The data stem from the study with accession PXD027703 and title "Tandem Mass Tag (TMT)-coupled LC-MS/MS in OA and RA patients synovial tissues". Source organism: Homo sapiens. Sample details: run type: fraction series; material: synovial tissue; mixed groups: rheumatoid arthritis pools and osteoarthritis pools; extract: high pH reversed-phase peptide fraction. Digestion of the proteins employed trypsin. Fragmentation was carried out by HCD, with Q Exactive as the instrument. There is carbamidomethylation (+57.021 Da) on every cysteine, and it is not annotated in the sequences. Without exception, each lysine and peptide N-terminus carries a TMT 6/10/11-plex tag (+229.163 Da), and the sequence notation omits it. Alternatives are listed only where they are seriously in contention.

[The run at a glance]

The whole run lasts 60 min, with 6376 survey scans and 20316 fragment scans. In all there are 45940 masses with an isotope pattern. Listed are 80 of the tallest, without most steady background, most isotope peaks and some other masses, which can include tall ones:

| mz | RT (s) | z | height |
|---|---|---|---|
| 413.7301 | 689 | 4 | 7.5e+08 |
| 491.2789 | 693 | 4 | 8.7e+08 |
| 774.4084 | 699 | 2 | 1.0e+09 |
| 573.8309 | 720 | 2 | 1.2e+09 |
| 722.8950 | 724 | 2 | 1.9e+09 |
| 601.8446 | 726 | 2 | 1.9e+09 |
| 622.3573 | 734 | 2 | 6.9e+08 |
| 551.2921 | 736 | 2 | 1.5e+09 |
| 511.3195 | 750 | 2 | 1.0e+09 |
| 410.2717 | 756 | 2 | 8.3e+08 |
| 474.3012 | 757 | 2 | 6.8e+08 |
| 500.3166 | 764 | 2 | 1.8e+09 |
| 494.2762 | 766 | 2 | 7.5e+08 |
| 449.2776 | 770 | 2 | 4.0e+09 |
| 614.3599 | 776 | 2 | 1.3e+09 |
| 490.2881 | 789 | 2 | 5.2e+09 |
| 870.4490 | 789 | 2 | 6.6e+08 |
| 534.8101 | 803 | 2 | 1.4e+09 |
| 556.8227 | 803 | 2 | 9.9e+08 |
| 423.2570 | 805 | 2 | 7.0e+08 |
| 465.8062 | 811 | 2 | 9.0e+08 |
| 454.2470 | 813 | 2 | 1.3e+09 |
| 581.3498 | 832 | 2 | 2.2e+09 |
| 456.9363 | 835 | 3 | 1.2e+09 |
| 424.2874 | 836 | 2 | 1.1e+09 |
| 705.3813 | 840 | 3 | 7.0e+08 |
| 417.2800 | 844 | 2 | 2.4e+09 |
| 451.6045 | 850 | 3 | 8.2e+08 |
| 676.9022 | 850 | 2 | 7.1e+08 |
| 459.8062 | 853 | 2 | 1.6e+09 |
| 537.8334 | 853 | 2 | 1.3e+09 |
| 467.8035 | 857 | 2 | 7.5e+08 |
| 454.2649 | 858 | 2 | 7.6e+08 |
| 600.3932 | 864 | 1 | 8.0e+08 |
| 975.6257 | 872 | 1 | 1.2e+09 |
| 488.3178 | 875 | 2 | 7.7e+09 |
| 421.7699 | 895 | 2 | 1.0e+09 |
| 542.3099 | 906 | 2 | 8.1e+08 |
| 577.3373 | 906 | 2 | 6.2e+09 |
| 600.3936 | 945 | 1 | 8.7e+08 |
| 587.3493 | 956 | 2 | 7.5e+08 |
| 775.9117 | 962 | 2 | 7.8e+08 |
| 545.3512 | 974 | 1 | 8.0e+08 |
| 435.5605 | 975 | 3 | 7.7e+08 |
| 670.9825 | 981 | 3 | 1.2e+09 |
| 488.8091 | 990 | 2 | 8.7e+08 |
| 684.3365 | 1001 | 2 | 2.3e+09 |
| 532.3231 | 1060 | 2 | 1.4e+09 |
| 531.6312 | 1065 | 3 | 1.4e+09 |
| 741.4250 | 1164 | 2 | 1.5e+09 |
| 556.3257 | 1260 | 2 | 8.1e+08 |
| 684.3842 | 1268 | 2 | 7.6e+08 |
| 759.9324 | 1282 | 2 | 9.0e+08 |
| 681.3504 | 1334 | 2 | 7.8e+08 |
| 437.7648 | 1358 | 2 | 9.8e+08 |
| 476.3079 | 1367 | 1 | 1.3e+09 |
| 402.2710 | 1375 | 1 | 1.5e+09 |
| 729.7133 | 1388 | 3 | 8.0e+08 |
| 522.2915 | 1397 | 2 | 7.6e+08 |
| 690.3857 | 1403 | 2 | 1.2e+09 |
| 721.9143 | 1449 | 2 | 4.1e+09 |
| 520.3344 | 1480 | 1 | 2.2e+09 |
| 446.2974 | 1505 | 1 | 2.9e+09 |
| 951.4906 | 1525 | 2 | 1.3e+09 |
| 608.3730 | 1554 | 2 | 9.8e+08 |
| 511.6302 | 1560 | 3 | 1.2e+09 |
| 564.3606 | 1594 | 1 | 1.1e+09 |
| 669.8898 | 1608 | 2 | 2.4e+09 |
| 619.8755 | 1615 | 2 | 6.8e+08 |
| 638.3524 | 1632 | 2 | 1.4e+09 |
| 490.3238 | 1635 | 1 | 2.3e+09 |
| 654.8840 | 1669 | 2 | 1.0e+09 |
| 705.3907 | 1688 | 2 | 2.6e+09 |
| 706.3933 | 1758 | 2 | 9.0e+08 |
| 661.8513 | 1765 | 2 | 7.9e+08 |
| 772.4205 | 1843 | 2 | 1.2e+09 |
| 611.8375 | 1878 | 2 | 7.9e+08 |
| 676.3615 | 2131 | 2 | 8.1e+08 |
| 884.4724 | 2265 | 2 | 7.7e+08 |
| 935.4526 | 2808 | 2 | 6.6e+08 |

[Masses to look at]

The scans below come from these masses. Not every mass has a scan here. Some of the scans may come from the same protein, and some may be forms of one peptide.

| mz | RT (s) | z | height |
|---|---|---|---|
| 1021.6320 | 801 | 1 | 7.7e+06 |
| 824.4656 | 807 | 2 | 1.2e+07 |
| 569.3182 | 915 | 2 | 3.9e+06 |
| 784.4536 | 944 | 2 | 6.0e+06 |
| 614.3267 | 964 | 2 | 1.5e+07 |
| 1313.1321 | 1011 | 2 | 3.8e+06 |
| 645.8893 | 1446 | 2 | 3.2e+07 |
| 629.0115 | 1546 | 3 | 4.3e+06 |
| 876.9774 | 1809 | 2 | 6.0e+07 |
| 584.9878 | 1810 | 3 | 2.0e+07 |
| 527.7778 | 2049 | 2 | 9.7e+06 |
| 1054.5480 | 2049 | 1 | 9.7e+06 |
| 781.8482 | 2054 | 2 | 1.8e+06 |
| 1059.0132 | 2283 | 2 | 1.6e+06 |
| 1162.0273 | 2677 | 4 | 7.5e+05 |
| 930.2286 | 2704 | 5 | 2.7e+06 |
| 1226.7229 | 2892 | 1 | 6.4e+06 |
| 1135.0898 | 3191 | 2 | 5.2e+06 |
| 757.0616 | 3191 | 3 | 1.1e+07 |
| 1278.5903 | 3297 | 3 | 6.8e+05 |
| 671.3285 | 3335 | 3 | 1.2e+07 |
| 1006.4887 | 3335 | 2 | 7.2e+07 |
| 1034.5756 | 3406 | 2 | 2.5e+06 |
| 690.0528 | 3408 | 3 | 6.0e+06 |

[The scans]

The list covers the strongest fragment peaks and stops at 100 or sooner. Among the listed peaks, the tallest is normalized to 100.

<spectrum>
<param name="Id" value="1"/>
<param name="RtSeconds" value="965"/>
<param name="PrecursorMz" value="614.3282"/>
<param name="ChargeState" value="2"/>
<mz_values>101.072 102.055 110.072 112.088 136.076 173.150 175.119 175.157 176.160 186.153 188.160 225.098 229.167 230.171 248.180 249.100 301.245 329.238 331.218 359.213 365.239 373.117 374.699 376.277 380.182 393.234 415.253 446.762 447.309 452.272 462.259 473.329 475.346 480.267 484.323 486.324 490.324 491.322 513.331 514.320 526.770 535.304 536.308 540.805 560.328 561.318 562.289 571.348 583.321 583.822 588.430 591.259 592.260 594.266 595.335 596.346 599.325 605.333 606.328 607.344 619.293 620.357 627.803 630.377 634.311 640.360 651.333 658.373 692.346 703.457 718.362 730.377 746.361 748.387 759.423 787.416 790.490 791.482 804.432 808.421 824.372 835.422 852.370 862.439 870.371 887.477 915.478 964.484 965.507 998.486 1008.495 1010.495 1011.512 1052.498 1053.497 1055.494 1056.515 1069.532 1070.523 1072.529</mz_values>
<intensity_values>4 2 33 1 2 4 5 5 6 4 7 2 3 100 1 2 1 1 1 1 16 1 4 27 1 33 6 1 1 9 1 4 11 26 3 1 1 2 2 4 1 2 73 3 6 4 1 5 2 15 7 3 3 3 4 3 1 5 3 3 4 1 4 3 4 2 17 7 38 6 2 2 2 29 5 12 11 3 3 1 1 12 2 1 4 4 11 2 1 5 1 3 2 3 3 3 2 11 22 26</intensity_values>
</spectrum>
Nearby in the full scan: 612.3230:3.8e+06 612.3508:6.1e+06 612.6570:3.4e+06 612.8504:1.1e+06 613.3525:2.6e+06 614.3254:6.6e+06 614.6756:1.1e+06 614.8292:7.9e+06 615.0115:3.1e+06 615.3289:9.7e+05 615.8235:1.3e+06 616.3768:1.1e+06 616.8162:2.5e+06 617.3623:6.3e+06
Fragment ions: whole tag at 230.171, y5 at 536.308, b4 at 692.346, b1 at 393.234, y7 at 748.387, b2 at 480.267, y6 at 651.333, a1 at 365.239, y8 at 835.422, a2 at 452.272, imm Y at 136.076, y7-18 at 730.377, b2-18 at 462.259
Plausible peptides:
- YSPDGLYLA: 95%

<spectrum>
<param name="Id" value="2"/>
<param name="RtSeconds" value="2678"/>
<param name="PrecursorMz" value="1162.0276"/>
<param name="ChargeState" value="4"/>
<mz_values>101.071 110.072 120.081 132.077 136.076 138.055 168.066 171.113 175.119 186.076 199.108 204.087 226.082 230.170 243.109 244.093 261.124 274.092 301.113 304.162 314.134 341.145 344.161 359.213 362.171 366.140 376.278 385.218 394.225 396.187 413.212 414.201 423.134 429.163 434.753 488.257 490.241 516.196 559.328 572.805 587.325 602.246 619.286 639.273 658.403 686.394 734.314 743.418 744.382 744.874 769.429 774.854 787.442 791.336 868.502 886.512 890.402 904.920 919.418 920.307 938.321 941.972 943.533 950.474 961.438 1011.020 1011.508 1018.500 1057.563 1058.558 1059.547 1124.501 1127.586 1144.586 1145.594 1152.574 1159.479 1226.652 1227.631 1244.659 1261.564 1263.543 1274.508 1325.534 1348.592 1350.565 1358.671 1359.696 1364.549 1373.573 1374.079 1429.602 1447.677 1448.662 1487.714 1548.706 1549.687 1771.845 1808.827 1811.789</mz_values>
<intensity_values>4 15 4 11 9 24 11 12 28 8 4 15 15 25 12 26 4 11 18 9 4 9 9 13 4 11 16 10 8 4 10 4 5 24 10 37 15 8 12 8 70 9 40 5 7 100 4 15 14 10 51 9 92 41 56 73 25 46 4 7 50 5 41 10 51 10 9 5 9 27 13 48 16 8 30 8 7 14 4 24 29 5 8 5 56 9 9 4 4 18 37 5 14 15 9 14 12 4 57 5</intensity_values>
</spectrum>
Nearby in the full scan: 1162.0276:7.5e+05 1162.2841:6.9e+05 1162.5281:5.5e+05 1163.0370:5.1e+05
Fragment ions: b4 at 686.394, b5 at 787.442, b6 at 886.512, b3 at 587.325, y15 at 1808.827, b6-18 at 868.502, y11 at 1348.592, b5-18 at 769.429, y8 at 961.438, y9 at 1124.501, y15^2 at 904.920, y6 at 791.336, b7 at 943.533, y4 at 619.286, y23^2 iso1 at 1374.079, b2 at 488.257, b9 at 1145.594, y10 at 1261.564, y1 at 175.119, b8 at 1058.558, NE internal at 244.093, whole tag at 230.170, y7 at 890.402, PTDD internal at 429.163, b10 at 1244.659, y23^2 at 1373.573, NEG internal at 301.113, b9-18 at 1127.586, NE-18 internal at 226.082, imm H at 110.072, y3 at 490.241, y13 at 1548.706, b10-18 at 1226.652, b1 at 359.213, NQ internal at 243.109, GL internal at 171.113, a3 at 559.328, GLNQ internal at 413.212, PYT-18 internal at 344.161, y2 at 304.162, imm Y at 136.076, y13^2 at 774.854, PTDDS internal at 516.196, a4 at 658.403, CFD internal at 423.134, b10-17 at 1227.631, PT internal at 199.108, PTD internal at 314.134, y5 at 734.314, NEGL internal at 414.201, PY internal at 261.124, imm Q at 101.071, PYT internal at 362.171, imm F at 120.081
Plausible peptides:
- EEVVTVGN[Deamidated]SVNEGLNQPTDDSCFDPYTVSHYAVGDEWER: 98%

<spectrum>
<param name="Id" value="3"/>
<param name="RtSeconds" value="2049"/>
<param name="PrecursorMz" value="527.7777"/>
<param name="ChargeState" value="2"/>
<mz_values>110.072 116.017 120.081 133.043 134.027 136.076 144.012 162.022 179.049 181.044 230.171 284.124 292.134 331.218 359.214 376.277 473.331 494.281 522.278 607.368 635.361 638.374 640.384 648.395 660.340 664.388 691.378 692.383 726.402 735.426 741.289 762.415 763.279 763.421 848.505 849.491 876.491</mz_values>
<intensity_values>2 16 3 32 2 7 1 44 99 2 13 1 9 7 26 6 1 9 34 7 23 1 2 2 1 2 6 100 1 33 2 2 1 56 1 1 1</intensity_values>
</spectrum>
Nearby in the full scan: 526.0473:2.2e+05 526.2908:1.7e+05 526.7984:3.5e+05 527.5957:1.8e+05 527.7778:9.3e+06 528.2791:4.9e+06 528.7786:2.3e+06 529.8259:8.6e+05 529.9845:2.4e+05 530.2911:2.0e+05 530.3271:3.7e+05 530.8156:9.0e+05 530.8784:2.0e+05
Fragment ions: b4 at 692.383, y1 at 179.049, b5 at 763.421, b2 at 522.278, a5 at 735.426, imm C(cam) at 133.043, b1 at 359.214, b3 at 635.361, whole tag at 230.171, a2 at 494.281, y2 at 292.134, a1 at 331.218, imm Y at 136.076, a3 at 607.368, a4 at 664.388
Plausible peptides:
- EYLGAIC: 99%

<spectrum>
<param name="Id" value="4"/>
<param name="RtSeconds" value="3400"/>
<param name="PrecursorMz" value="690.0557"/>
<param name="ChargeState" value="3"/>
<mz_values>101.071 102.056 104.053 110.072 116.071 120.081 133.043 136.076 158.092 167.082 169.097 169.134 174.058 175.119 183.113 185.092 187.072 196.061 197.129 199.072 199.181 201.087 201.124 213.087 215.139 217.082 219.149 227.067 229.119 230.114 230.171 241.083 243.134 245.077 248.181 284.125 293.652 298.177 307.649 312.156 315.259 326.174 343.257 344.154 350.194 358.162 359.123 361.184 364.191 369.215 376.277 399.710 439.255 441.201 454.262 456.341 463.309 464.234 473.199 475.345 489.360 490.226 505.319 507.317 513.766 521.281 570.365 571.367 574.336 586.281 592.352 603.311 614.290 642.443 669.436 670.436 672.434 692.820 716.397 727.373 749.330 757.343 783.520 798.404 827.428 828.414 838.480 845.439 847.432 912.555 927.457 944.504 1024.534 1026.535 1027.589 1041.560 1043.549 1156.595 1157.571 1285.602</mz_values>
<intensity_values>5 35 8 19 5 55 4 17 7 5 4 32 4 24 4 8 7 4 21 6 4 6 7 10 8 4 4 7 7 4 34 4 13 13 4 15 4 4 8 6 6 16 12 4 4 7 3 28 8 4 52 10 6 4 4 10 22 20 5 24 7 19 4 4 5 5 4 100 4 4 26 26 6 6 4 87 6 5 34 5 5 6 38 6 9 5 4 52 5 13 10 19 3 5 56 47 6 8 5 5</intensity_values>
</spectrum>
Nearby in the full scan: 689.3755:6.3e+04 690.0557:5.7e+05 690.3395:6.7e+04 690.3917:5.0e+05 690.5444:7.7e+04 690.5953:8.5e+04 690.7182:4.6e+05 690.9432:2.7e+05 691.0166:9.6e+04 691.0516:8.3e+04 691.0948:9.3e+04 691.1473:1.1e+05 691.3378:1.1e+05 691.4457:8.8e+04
Fragment ions: b3 at 571.367, b4 at 670.436, b7 at 1027.589, y7 at 845.439, y9 at 1041.560, b5 at 783.520, imm E at 102.056, whole tag at 230.171, y6 at 716.397, PV-28 internal at 169.134, y3 at 361.184, y5 at 603.311, y1 at 175.119, PV internal at 197.129, y4 at 490.226, y8 at 944.504, PVE internal at 326.174, ED internal at 245.077, LE internal at 243.134, b6 at 912.555, b1 at 343.257, b2 at 456.341, DP internal at 213.087, y7-18 at 827.428, LE-28 internal at 215.139, y10 at 1156.595, DP-28 internal at 185.092, ED-18 internal at 227.067, y1-17 at 158.092, LD internal at 229.119, LD-28 internal at 201.124, LED internal at 358.162, EG internal at 187.072, a4 at 642.443, PVEL internal at 439.255, a1 at 315.259, DPV internal at 312.156, y7-17 at 828.414, y9^2 at 521.281, y4-17 at 473.199, y3-17 at 344.154, ED-28 internal at 217.082, EDPV internal at 441.201, y5-17 at 586.281, y9-17 at 1024.534
Plausible peptides:
- LLDVLEDPVELIEGER: 99%

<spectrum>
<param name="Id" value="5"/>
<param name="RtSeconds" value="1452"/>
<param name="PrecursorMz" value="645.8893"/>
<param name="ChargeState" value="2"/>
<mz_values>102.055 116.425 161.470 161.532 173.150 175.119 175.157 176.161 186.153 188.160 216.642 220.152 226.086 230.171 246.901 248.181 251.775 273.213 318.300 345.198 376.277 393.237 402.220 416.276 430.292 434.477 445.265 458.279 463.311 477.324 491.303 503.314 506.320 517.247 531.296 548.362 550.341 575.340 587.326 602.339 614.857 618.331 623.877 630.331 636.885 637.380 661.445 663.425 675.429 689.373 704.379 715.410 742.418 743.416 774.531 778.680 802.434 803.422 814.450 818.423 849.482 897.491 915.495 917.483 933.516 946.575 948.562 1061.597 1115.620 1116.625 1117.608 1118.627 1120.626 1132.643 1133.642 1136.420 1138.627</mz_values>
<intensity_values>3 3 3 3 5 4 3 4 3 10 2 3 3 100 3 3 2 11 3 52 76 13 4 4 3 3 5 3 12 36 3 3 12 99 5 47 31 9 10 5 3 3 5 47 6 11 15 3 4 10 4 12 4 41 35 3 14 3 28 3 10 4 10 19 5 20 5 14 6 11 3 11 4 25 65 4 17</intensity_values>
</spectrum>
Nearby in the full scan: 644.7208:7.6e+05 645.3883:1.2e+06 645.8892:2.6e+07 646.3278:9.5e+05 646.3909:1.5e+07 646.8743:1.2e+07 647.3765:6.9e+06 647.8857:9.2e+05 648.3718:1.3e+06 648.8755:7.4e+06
Fragment ions: whole tag at 230.171, b3 at 517.247, y1 at 376.277, b1 at 345.198, y3 at 548.362, b4 at 630.331, b5 at 743.416, y2 at 477.324, y5 at 774.531, b6 at 814.450, y7 at 946.575, y4 at 661.445, precursor-17^2 at 637.380, b7 at 915.495, precursor-18^2 at 636.885, a4 at 602.339, b2 at 402.220, b7-18 at 897.491
Plausible peptides:
- DGDLIATK: 99%

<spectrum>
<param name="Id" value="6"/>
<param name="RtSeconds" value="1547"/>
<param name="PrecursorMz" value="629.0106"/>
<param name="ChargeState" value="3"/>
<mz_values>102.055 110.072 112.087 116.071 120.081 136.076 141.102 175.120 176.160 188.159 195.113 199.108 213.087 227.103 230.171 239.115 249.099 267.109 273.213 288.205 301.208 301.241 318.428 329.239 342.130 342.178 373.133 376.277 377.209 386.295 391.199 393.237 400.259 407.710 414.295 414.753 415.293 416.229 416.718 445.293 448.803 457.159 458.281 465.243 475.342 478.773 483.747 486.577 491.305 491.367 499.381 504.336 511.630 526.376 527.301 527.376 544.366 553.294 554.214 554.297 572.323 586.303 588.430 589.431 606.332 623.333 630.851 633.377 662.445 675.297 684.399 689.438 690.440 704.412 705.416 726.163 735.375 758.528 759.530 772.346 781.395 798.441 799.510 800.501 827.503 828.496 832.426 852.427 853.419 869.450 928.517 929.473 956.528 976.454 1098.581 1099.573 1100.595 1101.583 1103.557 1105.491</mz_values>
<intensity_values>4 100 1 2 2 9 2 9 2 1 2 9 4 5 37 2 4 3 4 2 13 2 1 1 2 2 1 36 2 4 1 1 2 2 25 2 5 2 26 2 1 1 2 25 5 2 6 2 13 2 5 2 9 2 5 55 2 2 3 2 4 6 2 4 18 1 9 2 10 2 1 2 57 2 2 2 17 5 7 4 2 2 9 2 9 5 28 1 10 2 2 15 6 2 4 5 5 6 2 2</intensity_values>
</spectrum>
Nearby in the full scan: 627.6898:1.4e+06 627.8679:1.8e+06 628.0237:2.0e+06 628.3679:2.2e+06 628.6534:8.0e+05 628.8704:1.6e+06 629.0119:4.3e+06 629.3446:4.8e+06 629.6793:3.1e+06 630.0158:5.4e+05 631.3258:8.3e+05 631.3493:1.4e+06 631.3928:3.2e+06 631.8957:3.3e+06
Fragment ions: imm H at 110.072, b4 at 690.440, b3 at 527.376, whole tag at 230.171, y1 at 376.277, y5 at 832.426, y5^2 at 416.718, y6^2 at 465.243, b2 at 414.295, y3 at 606.332, y4 at 735.375, y6 at 929.473, b1 at 301.208, y2 at 491.305, a4 at 662.445, imm Y at 136.076, EP-28 internal at 199.108, b5 at 827.503, a5 at 799.510, b7^2 at 527.301, EP internal at 227.103, a3 at 499.381, imm E at 102.055, a2 at 386.295, a1 at 273.213, HE-18 internal at 249.099, HE internal at 267.109, PPEDD internal at 554.214, PED internal at 342.130, b6^2 at 478.773, HE-28 internal at 239.115, y5-18^2 at 407.710, PP internal at 195.113, precursor-17^3 at 623.333, PEDD internal at 457.159
Plausible peptides:
- ALLYHEPPEDDK: 99%

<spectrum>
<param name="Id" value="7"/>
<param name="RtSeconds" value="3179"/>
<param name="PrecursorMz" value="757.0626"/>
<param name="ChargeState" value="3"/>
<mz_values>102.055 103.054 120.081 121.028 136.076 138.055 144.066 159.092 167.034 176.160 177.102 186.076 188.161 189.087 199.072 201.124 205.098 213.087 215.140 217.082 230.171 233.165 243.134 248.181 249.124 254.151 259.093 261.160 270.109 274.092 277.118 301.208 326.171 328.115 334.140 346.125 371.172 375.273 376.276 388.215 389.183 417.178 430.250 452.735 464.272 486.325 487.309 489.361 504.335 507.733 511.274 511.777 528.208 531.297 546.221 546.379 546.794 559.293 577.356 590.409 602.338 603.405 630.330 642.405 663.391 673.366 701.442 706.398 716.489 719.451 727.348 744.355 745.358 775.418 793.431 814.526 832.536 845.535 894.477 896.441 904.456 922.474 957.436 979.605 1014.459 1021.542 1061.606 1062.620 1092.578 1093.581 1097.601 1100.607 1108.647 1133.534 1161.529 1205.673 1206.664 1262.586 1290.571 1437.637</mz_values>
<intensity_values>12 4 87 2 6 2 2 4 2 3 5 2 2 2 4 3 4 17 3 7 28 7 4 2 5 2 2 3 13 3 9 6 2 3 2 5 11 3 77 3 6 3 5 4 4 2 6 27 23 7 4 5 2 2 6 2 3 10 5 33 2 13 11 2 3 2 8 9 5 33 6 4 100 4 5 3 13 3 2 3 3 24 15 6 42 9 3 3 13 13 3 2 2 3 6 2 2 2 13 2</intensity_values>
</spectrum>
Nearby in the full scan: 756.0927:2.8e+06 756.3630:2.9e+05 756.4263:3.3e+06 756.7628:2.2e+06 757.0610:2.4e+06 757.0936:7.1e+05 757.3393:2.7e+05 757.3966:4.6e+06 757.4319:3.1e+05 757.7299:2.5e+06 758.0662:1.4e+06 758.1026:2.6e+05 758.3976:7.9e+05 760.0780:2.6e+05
Fragment ions: b5 at 745.358, imm F at 120.081, y1 at 376.276, b8 at 1014.459, y3 at 590.409, y4 at 719.451, whole tag at 230.171, y2 at 489.361, DP internal at 213.087, b7 at 957.436, PDG internal at 270.109, y5 at 832.536, b10 at 1290.571, imm E at 102.055, b4 at 630.330, b3 at 559.293, FE internal at 277.118, y4-18 at 701.442, FL-28 internal at 233.165, b9 at 1161.529, y6 at 979.605, b5-18 at 727.348, b1 at 301.208, PDGFE internal at 546.221, b2 at 430.250, GF-28 internal at 177.102, FE-28 internal at 249.124, LE internal at 243.134, GF internal at 205.098, DPD internal at 328.115, a9 at 1133.534, TL internal at 215.140, FL internal at 261.160, PDGF internal at 417.178, y5-18 at 814.526, b11 at 1437.637, y7 at 1108.647, a3 at 531.297, GFE internal at 334.140, a4 at 602.338, EE internal at 259.093
Plausible peptides:
- AEEADPDGFEFLETLK: 99%

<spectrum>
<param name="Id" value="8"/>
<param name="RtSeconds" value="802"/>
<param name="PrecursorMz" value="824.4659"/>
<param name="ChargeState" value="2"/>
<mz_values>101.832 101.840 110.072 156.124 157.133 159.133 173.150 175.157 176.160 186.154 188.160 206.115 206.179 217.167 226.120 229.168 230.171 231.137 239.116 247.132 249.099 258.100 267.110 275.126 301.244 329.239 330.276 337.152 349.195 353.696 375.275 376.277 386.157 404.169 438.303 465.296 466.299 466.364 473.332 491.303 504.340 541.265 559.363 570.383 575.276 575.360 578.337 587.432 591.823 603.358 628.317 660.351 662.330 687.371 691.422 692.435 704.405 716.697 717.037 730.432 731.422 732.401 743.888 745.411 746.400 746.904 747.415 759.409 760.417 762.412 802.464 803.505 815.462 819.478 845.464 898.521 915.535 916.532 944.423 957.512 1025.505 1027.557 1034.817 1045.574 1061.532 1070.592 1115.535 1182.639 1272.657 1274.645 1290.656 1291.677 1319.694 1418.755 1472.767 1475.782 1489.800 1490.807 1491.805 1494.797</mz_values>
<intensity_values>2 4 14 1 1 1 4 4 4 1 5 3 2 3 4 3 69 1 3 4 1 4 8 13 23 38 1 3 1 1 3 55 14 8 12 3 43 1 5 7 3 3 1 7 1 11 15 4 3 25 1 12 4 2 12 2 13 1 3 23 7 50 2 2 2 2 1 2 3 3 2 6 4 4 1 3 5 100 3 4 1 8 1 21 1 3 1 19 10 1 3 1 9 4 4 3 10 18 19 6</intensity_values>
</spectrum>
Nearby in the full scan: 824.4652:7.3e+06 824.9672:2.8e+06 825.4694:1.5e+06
Fragment ions: y6 at 916.532, whole tag at 230.171, y1 at 376.277, b4 at 732.401, b2 at 466.299, b1 at 329.239, b3 at 603.358, a1 at 301.244, y7 at 1045.574, y8 at 1182.639, y3 at 578.337, HHE-18 internal at 386.157, imm H at 110.072, HH internal at 275.126, a4 at 704.405, y9^2 at 660.351, a2 at 438.303, y4 at 691.422, a3 at 575.360, b9 at 1272.657, y9 at 1319.694, HE internal at 267.110, HHE internal at 404.169, y7-18 at 1027.557, y2 at 491.303, PQ internal at 226.120, y5 at 819.478, precursor-18^2 at 815.462, b6 at 957.512, HH-28 internal at 247.132, y6-18 at 898.521, y8^2 at 591.823, b7 at 1070.592, PQLSD internal at 541.265, HE-28 internal at 239.116, HE-18 internal at 249.099, b9-17^2 at 628.317
Plausible peptides:
- VHHEPQLSDK: 99%

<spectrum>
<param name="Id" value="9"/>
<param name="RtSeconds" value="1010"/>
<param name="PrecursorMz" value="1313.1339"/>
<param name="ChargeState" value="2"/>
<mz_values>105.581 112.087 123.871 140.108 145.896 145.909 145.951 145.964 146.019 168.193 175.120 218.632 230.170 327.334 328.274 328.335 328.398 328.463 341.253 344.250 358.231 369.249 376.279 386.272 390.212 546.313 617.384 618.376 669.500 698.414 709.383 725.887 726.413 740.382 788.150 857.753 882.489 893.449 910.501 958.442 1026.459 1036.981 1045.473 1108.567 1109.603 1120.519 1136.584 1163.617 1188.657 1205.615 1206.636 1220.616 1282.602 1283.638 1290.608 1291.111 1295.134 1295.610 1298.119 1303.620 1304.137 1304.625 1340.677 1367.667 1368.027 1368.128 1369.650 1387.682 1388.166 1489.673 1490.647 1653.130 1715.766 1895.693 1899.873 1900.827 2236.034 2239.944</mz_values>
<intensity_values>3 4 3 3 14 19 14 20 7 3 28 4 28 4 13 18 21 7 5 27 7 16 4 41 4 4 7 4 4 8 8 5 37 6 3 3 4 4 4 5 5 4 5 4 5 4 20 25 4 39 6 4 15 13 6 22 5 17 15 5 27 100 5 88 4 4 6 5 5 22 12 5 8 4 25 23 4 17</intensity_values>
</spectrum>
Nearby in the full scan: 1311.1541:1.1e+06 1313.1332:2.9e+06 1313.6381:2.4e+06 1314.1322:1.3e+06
Fragment ions: precursor-17^2 at 1304.625, b1 at 386.272, b5 at 726.413, y1 at 175.120, whole tag at 230.170, precursor-18^2 at 1304.137, y17 at 1899.873, y13 at 1489.673, b9 at 1136.584, b5-17 at 709.383, a5 at 698.414, y15 at 1715.766, y7 at 958.442, y8 at 1045.473, y3 at 390.212, imm R-17 at 112.087, b7 at 910.501, b19 at 2236.034
Plausible peptides:
- RPGGEPSPEGTTGQSYNQYSQR: 90%

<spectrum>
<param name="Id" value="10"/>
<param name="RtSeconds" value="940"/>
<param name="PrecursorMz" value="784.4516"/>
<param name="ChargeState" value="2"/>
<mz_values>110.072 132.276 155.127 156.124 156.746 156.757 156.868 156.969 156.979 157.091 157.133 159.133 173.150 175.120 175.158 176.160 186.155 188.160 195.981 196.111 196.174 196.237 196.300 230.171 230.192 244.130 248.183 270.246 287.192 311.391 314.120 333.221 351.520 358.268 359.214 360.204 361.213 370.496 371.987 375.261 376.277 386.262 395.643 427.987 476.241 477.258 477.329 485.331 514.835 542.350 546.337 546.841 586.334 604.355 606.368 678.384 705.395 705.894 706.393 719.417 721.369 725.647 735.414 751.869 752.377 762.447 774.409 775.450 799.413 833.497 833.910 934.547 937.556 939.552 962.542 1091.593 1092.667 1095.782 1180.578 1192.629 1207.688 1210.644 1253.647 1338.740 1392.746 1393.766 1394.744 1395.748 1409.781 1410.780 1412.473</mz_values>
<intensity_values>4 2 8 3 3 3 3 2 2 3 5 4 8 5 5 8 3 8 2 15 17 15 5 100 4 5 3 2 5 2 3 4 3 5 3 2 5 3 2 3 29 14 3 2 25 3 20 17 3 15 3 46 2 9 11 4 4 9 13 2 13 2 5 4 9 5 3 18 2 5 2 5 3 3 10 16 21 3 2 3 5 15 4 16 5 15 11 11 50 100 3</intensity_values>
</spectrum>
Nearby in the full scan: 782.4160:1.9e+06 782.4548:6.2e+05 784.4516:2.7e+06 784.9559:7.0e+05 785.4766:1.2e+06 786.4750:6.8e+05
Fragment ions: whole tag at 230.171, y5^2 at 546.841, y1 at 376.277, b2 at 476.241, y5 at 1092.667, y2 at 477.329, precursor-18^2 at 775.450, b5 at 1091.593, y3 at 606.368, b4 at 962.542, y6^2 at 604.355, b3 at 833.497, y1-18 at 358.268, b1 at 361.213, a4 at 934.547, y6 at 1207.688, y4 at 735.414, a1 at 333.221, b6 at 1192.629
Plausible peptides:
- MDKEETK: 99%

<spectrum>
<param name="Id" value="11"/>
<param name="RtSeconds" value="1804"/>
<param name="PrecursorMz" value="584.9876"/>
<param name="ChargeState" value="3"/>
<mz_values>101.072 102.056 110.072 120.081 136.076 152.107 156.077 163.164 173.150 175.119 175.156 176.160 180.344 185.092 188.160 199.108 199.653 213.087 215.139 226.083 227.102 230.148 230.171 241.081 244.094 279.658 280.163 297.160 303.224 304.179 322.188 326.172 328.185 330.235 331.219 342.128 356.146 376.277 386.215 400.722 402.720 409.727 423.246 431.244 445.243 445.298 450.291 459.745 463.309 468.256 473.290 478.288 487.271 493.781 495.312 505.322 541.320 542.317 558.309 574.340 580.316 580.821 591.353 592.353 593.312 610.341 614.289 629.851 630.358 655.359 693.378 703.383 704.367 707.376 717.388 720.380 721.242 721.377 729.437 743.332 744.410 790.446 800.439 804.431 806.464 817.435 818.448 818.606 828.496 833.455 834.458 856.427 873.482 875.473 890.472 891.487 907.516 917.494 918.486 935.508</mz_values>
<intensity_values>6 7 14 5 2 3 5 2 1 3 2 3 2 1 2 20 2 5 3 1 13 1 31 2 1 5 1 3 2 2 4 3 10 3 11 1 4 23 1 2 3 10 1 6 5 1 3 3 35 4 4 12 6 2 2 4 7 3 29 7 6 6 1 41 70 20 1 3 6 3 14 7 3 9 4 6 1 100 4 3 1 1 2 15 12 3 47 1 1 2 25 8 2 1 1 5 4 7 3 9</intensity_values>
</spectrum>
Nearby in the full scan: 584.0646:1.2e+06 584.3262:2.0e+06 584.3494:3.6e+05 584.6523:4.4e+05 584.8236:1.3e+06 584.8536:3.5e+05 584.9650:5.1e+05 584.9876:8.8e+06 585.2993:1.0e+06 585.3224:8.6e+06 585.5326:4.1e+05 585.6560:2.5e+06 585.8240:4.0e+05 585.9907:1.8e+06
Fragment ions: b4 at 721.377, b3 at 593.312, y5 at 818.448, y3 at 592.353, y2 at 463.309, whole tag at 230.171, b5 at 834.458, y1 at 376.277, TP internal at 199.108, a4 at 693.378, PE internal at 227.102, b2 at 478.288, a5 at 806.464, b1 at 331.219, y5^2 at 409.727, b6 at 935.508, y4-18 at 703.383, imm E at 102.056, y3-18 at 574.340, b6-18 at 917.494, y8^2 at 580.821, imm Q at 101.072, imm F at 120.081, a6 at 907.516, PEE internal at 356.146, b6-17 at 918.486, b5-17 at 817.435, LT internal at 215.139, y4-17 at 704.367, a2 at 450.291, a1 at 303.224, y5-18^2 at 400.722, y5-18 at 800.439, y2-18 at 445.298, DQ internal at 244.094
Plausible peptides:
- TFDQLTPEESK: 99%

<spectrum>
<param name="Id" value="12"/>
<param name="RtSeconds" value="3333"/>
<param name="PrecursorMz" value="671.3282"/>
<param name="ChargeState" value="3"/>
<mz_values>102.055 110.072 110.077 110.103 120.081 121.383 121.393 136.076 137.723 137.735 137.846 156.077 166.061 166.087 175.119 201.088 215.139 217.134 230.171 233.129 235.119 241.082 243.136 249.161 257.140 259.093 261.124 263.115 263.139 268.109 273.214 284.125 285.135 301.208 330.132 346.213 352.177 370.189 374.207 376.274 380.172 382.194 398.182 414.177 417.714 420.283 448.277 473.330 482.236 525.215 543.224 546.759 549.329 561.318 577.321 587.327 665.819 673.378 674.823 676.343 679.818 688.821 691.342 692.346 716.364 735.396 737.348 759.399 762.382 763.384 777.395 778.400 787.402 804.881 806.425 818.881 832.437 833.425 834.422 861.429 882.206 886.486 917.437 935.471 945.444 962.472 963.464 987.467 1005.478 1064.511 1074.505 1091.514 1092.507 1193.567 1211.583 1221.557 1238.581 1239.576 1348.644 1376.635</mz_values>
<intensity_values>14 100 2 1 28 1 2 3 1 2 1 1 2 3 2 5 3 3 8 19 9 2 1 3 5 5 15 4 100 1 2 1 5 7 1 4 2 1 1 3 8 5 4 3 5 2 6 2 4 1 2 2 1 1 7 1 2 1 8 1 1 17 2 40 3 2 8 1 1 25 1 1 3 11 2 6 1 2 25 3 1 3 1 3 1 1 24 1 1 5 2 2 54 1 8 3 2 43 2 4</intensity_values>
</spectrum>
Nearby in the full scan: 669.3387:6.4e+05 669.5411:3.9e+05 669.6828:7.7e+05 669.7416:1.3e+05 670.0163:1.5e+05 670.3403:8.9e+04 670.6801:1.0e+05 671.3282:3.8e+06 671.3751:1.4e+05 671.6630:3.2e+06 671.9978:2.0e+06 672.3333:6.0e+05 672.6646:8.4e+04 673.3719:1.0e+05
Fragment ions: imm H at 110.072, y2 at 263.139, b8 at 1092.507, b9 at 1239.576, b4 at 692.346, imm F at 120.081, b5 at 763.384, b6 at 834.422, b7 at 963.464, PY-28 internal at 233.129, b10^2 at 688.821, PY internal at 261.124, imm E at 102.055, HP internal at 235.119, a9 at 1211.583, b11^2 at 737.348, whole tag at 230.171, b3 at 577.321, b1 at 301.208, b2 at 448.277, b12^2 at 818.881, FH internal at 285.135, a8 at 1064.511, AE internal at 201.088, EE internal at 259.093, FH-28 internal at 257.140, HPY internal at 398.182, b10 at 1376.635, EFH internal at 414.177, imm Y at 136.076, b9-18 at 1221.557, a7 at 935.471, y1 at 166.087, a6 at 806.425, EE-18 internal at 241.082, a1 at 273.214, a10 at 1348.644, EEFH internal at 543.224, a2 at 420.283, b8-18 at 1074.505, AEE internal at 330.132, PYI internal at 374.207, b10-18^2 at 679.818, a3 at 549.329
Plausible peptides:
- AFEDAAEEFHPYIPF: 99%

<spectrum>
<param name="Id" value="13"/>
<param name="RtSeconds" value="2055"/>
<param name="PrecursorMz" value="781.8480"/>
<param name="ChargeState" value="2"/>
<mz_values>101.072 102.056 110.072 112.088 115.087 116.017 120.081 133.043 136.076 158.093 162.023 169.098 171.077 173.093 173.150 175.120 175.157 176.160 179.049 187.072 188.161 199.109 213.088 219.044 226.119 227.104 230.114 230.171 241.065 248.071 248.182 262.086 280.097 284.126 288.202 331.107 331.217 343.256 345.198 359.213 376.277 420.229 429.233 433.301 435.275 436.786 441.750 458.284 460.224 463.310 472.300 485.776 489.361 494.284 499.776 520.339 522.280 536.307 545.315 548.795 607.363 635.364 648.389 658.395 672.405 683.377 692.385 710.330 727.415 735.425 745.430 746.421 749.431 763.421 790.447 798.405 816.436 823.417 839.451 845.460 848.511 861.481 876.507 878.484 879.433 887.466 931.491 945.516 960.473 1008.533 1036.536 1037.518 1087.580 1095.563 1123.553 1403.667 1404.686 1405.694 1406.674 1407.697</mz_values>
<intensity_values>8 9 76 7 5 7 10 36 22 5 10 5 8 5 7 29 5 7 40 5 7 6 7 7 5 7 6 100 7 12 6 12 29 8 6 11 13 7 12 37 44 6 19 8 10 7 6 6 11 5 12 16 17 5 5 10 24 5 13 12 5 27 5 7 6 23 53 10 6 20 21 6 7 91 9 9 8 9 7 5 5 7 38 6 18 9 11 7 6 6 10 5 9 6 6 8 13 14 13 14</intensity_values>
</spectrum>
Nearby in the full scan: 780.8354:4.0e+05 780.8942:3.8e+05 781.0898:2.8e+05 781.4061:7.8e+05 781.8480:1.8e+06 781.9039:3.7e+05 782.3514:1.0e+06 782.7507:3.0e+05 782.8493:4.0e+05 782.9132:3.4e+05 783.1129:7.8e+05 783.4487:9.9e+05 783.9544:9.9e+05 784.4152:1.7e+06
Against scan 3, the neutral mass is about 508.14 Da heavier. Recurring here: that scan's b1, b2, b3, b4, b5 and y1.
Fragment ions: whole tag at 230.171, b5 at 763.421, b4 at 692.385, y1 at 179.049, b6 at 876.507, b1 at 359.213, imm C(cam) at 133.043, y2 at 280.097, b3 at 635.364, b2 at 522.280, imm Y at 136.076, a5 at 735.425, a1 at 331.217, y2-18 at 262.086, b7 at 1036.536, imm E at 102.056, a6 at 848.511, a3 at 607.363, a2 at 494.284
Plausible peptides:
- EYLGAICSCTC: 99%

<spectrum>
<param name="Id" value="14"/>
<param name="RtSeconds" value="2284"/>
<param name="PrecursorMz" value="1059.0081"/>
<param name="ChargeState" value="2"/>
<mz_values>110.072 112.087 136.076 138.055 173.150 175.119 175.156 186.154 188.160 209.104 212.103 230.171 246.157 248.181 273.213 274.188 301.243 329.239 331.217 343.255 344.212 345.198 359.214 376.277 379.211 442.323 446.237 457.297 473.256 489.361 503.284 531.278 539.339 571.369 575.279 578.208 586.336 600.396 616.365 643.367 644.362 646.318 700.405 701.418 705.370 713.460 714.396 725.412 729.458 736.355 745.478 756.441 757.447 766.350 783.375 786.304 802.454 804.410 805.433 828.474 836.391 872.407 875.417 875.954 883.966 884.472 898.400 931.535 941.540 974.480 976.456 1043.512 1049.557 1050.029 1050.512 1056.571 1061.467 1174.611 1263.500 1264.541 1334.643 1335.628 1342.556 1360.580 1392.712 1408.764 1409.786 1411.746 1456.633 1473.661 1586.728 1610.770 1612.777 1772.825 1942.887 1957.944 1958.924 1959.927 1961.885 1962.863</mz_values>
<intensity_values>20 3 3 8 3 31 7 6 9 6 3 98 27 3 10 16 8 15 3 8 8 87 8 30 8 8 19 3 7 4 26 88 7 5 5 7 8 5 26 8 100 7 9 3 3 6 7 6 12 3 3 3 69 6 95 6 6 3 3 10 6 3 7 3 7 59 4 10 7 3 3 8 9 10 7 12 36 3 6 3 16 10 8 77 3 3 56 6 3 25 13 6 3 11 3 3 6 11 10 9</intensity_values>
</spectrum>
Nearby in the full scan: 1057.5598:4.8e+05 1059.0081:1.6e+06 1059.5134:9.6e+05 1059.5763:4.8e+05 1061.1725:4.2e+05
Fragment ions: b3 at 644.362, whole tag at 230.171, y7 at 783.375, b2 at 531.278, b1 at 345.198, y12 at 1360.580, b4 at 757.447, y9 at 1061.467, y1 at 175.119, y2 at 246.157, a2 at 503.284, a3 at 616.365, y13 at 1473.661, imm H at 110.072, y4 at 446.237, b9 at 1334.643, y15 at 1772.825, y12-18 at 1342.556, y6 at 646.318, PSDYD internal at 578.208, b12^2 at 836.391, y7-17 at 766.350, HA internal at 209.104, y5 at 575.279, y8 at 898.400, b10^2 at 736.355, imm R-17 at 112.087, imm Y at 136.076, y13-17 at 1456.633
Plausible peptides:
- DWILPSDYDHAEAEAR: 90%

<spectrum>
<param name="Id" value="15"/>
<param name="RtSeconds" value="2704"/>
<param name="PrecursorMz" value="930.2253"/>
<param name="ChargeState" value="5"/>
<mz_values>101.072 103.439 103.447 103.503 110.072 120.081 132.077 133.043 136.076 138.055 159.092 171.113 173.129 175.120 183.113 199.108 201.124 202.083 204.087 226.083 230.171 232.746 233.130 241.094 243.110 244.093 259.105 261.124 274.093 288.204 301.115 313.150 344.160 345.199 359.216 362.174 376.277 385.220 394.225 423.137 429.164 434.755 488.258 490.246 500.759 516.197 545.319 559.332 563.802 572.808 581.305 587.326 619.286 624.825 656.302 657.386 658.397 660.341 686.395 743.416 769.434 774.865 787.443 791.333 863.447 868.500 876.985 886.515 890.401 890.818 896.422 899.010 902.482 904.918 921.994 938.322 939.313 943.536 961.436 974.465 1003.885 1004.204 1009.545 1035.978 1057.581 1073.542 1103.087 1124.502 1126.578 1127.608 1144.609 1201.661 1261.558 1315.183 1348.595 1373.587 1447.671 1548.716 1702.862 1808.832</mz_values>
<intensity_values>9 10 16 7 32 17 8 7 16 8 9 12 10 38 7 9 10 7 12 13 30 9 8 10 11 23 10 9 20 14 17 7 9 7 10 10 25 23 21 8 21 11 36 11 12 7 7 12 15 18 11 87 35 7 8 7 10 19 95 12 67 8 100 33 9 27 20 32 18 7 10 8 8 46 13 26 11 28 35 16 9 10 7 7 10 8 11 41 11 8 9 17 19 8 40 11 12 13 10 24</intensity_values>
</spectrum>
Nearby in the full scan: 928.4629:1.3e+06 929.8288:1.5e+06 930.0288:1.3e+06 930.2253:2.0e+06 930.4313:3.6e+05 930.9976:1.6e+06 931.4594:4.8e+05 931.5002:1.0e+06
Fragment ions: b5 at 787.443, b4 at 686.395, b3 at 587.326, b5-18 at 769.434, y15^2 at 904.918, y9 at 1124.502, y11 at 1348.595, y1 at 175.120, b2 at 488.258, y8 at 961.436, y4 at 619.286, y6 at 791.333, b6 at 886.515, imm H at 110.072, whole tag at 230.171, b7 at 943.536, b6-18 at 868.500, y15 at 1808.832, PTDD internal at 429.164, y10 at 1261.558, y7 at 890.401, imm F at 120.081, imm Y at 136.076, y13 at 1548.716, y12 at 1447.671, GL internal at 171.113, a3 at 559.332, NQ internal at 243.110, y23^2 at 1373.587, y3 at 490.246, b8 at 1057.581, GNS internal at 259.105, GNS-18 internal at 241.094, b1 at 359.216, a4 at 658.397, VT-28 internal at 173.129, PYT internal at 362.174, VT internal at 201.124, b9 at 1144.609, imm W at 159.092, PT internal at 199.108, imm Q at 101.072, PYT-18 internal at 344.160, PY internal at 261.124, CFD internal at 423.137, PY-28 internal at 233.130, y13^2 at 774.865, imm C(cam) at 133.043, PTDDS internal at 516.197, y17^2 at 1035.978, NS internal at 202.083, VT-18 internal at 183.113
Plausible peptides:
- EEVVTVGNSVN[Deamidated]EGLNQPTDDSCFDPYTVSHYAVGDEWER via the M+2 peak: 35%
- EEVVTVGNSVNEGLN[Deamidated]QPTDDSCFDPYTVSHYAVGDEWER via the M+2 peak: 30%
- EEVVTVGNSVNEGLNQPTDDSCFDPYTVSHYAVGDEWER via the M+3 peak: 15%
- EEVVTVGNSVNEGLNQ[Deamidated]PTDDSCFDPYTVSHYAVGDEWER via the M+2 peak: 5%
A deamidated peptide is hard to tell from a heavier isotope of the unmodified one.

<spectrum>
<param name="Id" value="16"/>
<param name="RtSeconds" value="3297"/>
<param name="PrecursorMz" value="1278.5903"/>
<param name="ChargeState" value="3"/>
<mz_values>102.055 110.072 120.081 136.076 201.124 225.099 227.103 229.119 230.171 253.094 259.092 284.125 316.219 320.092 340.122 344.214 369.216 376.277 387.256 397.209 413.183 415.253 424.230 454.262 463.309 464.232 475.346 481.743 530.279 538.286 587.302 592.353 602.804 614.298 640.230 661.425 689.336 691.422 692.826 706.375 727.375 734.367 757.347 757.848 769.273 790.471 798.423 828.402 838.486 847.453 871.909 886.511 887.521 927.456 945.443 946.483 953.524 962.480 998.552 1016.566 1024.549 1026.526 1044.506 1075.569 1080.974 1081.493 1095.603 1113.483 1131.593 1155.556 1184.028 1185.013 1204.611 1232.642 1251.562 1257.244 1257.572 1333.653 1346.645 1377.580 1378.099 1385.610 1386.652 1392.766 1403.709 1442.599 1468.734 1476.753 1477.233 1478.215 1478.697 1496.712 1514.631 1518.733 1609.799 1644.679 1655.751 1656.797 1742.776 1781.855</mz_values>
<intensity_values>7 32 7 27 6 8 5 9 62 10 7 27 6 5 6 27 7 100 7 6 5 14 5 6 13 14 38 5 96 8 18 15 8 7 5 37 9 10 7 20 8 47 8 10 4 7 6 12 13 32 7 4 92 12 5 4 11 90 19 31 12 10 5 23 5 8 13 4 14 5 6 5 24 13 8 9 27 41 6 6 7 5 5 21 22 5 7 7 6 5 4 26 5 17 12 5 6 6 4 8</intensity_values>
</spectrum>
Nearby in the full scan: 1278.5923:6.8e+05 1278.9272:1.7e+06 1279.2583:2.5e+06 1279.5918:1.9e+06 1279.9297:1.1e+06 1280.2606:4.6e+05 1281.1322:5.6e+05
Fragment ions: y1 at 376.277, b3 at 530.279, y5 at 887.521, b7 at 962.480, whole tag at 230.171, b5 at 734.367, b10 at 1333.653, y2 at 475.346, y3 at 661.425, imm H at 110.072, b6 at 847.453, y6 at 1016.566, imm Y at 136.076, b1 at 344.214, b11 at 1496.712, b9 at 1204.611, b8 at 1075.569, y10 at 1403.709, a5 at 706.375, y6-18 at 998.552, b4 at 587.302, y11 at 1518.733, y7 at 1131.593, b2 at 415.253, y8 at 1232.642, b12 at 1609.799, y12^2 at 828.402, HD internal at 253.094, ID internal at 229.119, b14 at 1781.855, SH internal at 225.099, y13^2 at 871.909, a2 at 387.256, EE internal at 259.092, y4 at 790.471, imm F at 120.081, imm E at 102.055, a1 at 316.219, ID-28 internal at 201.124, PEW internal at 413.183, b7-17 at 945.443, GDM[Oxidation] internal at 320.092, EP internal at 227.103, b11-18 at 1478.697
Plausible peptides:
- NADGFIDLEEYIGDM[Oxidation]YSHDGNTDEPEWVK: 99%

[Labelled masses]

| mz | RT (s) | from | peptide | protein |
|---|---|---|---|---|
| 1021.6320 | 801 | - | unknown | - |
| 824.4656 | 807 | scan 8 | VHHEPQLSDK | CALU |
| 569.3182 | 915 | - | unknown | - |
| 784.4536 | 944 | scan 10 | MDKEETK | CALU (or a close relative) |
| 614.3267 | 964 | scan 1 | YSPDGLYLA | EML3 |
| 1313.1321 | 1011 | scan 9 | RPGGEPSPEGTTGQSYNQYSQR | FN1 |
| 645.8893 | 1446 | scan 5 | DGDLIATK | CALU |
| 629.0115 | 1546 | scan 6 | ALLYHEPPEDDK | CASQ1 |
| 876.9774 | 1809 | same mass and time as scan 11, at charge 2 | TFDQLTPEESK | CALU |
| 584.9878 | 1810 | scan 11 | TFDQLTPEESK | CALU |
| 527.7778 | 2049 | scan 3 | EYLGAIC | FN1 |
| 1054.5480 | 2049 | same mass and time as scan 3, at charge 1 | EYLGAIC | FN1 |
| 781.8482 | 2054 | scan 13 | EYLGAICSCTC | FN1 |
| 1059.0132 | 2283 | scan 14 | DWILPSDYDHAEAEAR | CALU |
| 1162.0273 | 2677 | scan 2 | EEVVTVGN[Deamidated]SVNEGLNQPTDDSCFDPYTVSHYAVGDEWER | FN1 |
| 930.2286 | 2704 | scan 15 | EEVVTVGNSVN[Deamidated]EGLNQPTDDSCFDPYTVSHYAVGDEWER via the M+2 peak (uncertain) | FN1 |
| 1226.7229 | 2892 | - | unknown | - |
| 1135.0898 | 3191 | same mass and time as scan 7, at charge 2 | AEEADPDGFEFLETLK | CASQ1 |
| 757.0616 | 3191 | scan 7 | AEEADPDGFEFLETLK | CASQ1 |
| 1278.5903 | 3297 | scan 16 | NADGFIDLEEYIGDM[Oxidation]YSHDGNTDEPEWVK | CALU |
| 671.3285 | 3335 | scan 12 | AFEDAAEEFHPYIPF | CASQ1 |
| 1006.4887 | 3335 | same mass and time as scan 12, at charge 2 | AFEDAAEEFHPYIPF | CASQ1 |
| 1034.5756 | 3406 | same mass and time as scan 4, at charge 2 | LLDVLEDPVELIEGER | CASQ1 |
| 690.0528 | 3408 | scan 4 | LLDVLEDPVELIEGER | CASQ1 |

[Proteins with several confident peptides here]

- Scans 2, 3, 9, 13 and 15: 4 peptides of Fibronectin (FN1, P02751). These scans cover residues 2276-2314, 2402-2412 and 2426-2447 of its 2477 residues.
- Scans 4, 6, 7 and 12: 4 peptides of Calsequestrin-1 (CASQ1, P31415). These scans cover residues 68-79, 153-168, 196-210 and 289-304 of its 396 residues.
- Scans 5, 8, 10, 11, 14 and 16: 6 peptides of Calumenin (CALU, O43852). These scans cover residues 28-37, 60-70, 166-173, 203-231 and 249-271 of its 315 residues. 1 of the peptides could also come from a close relative.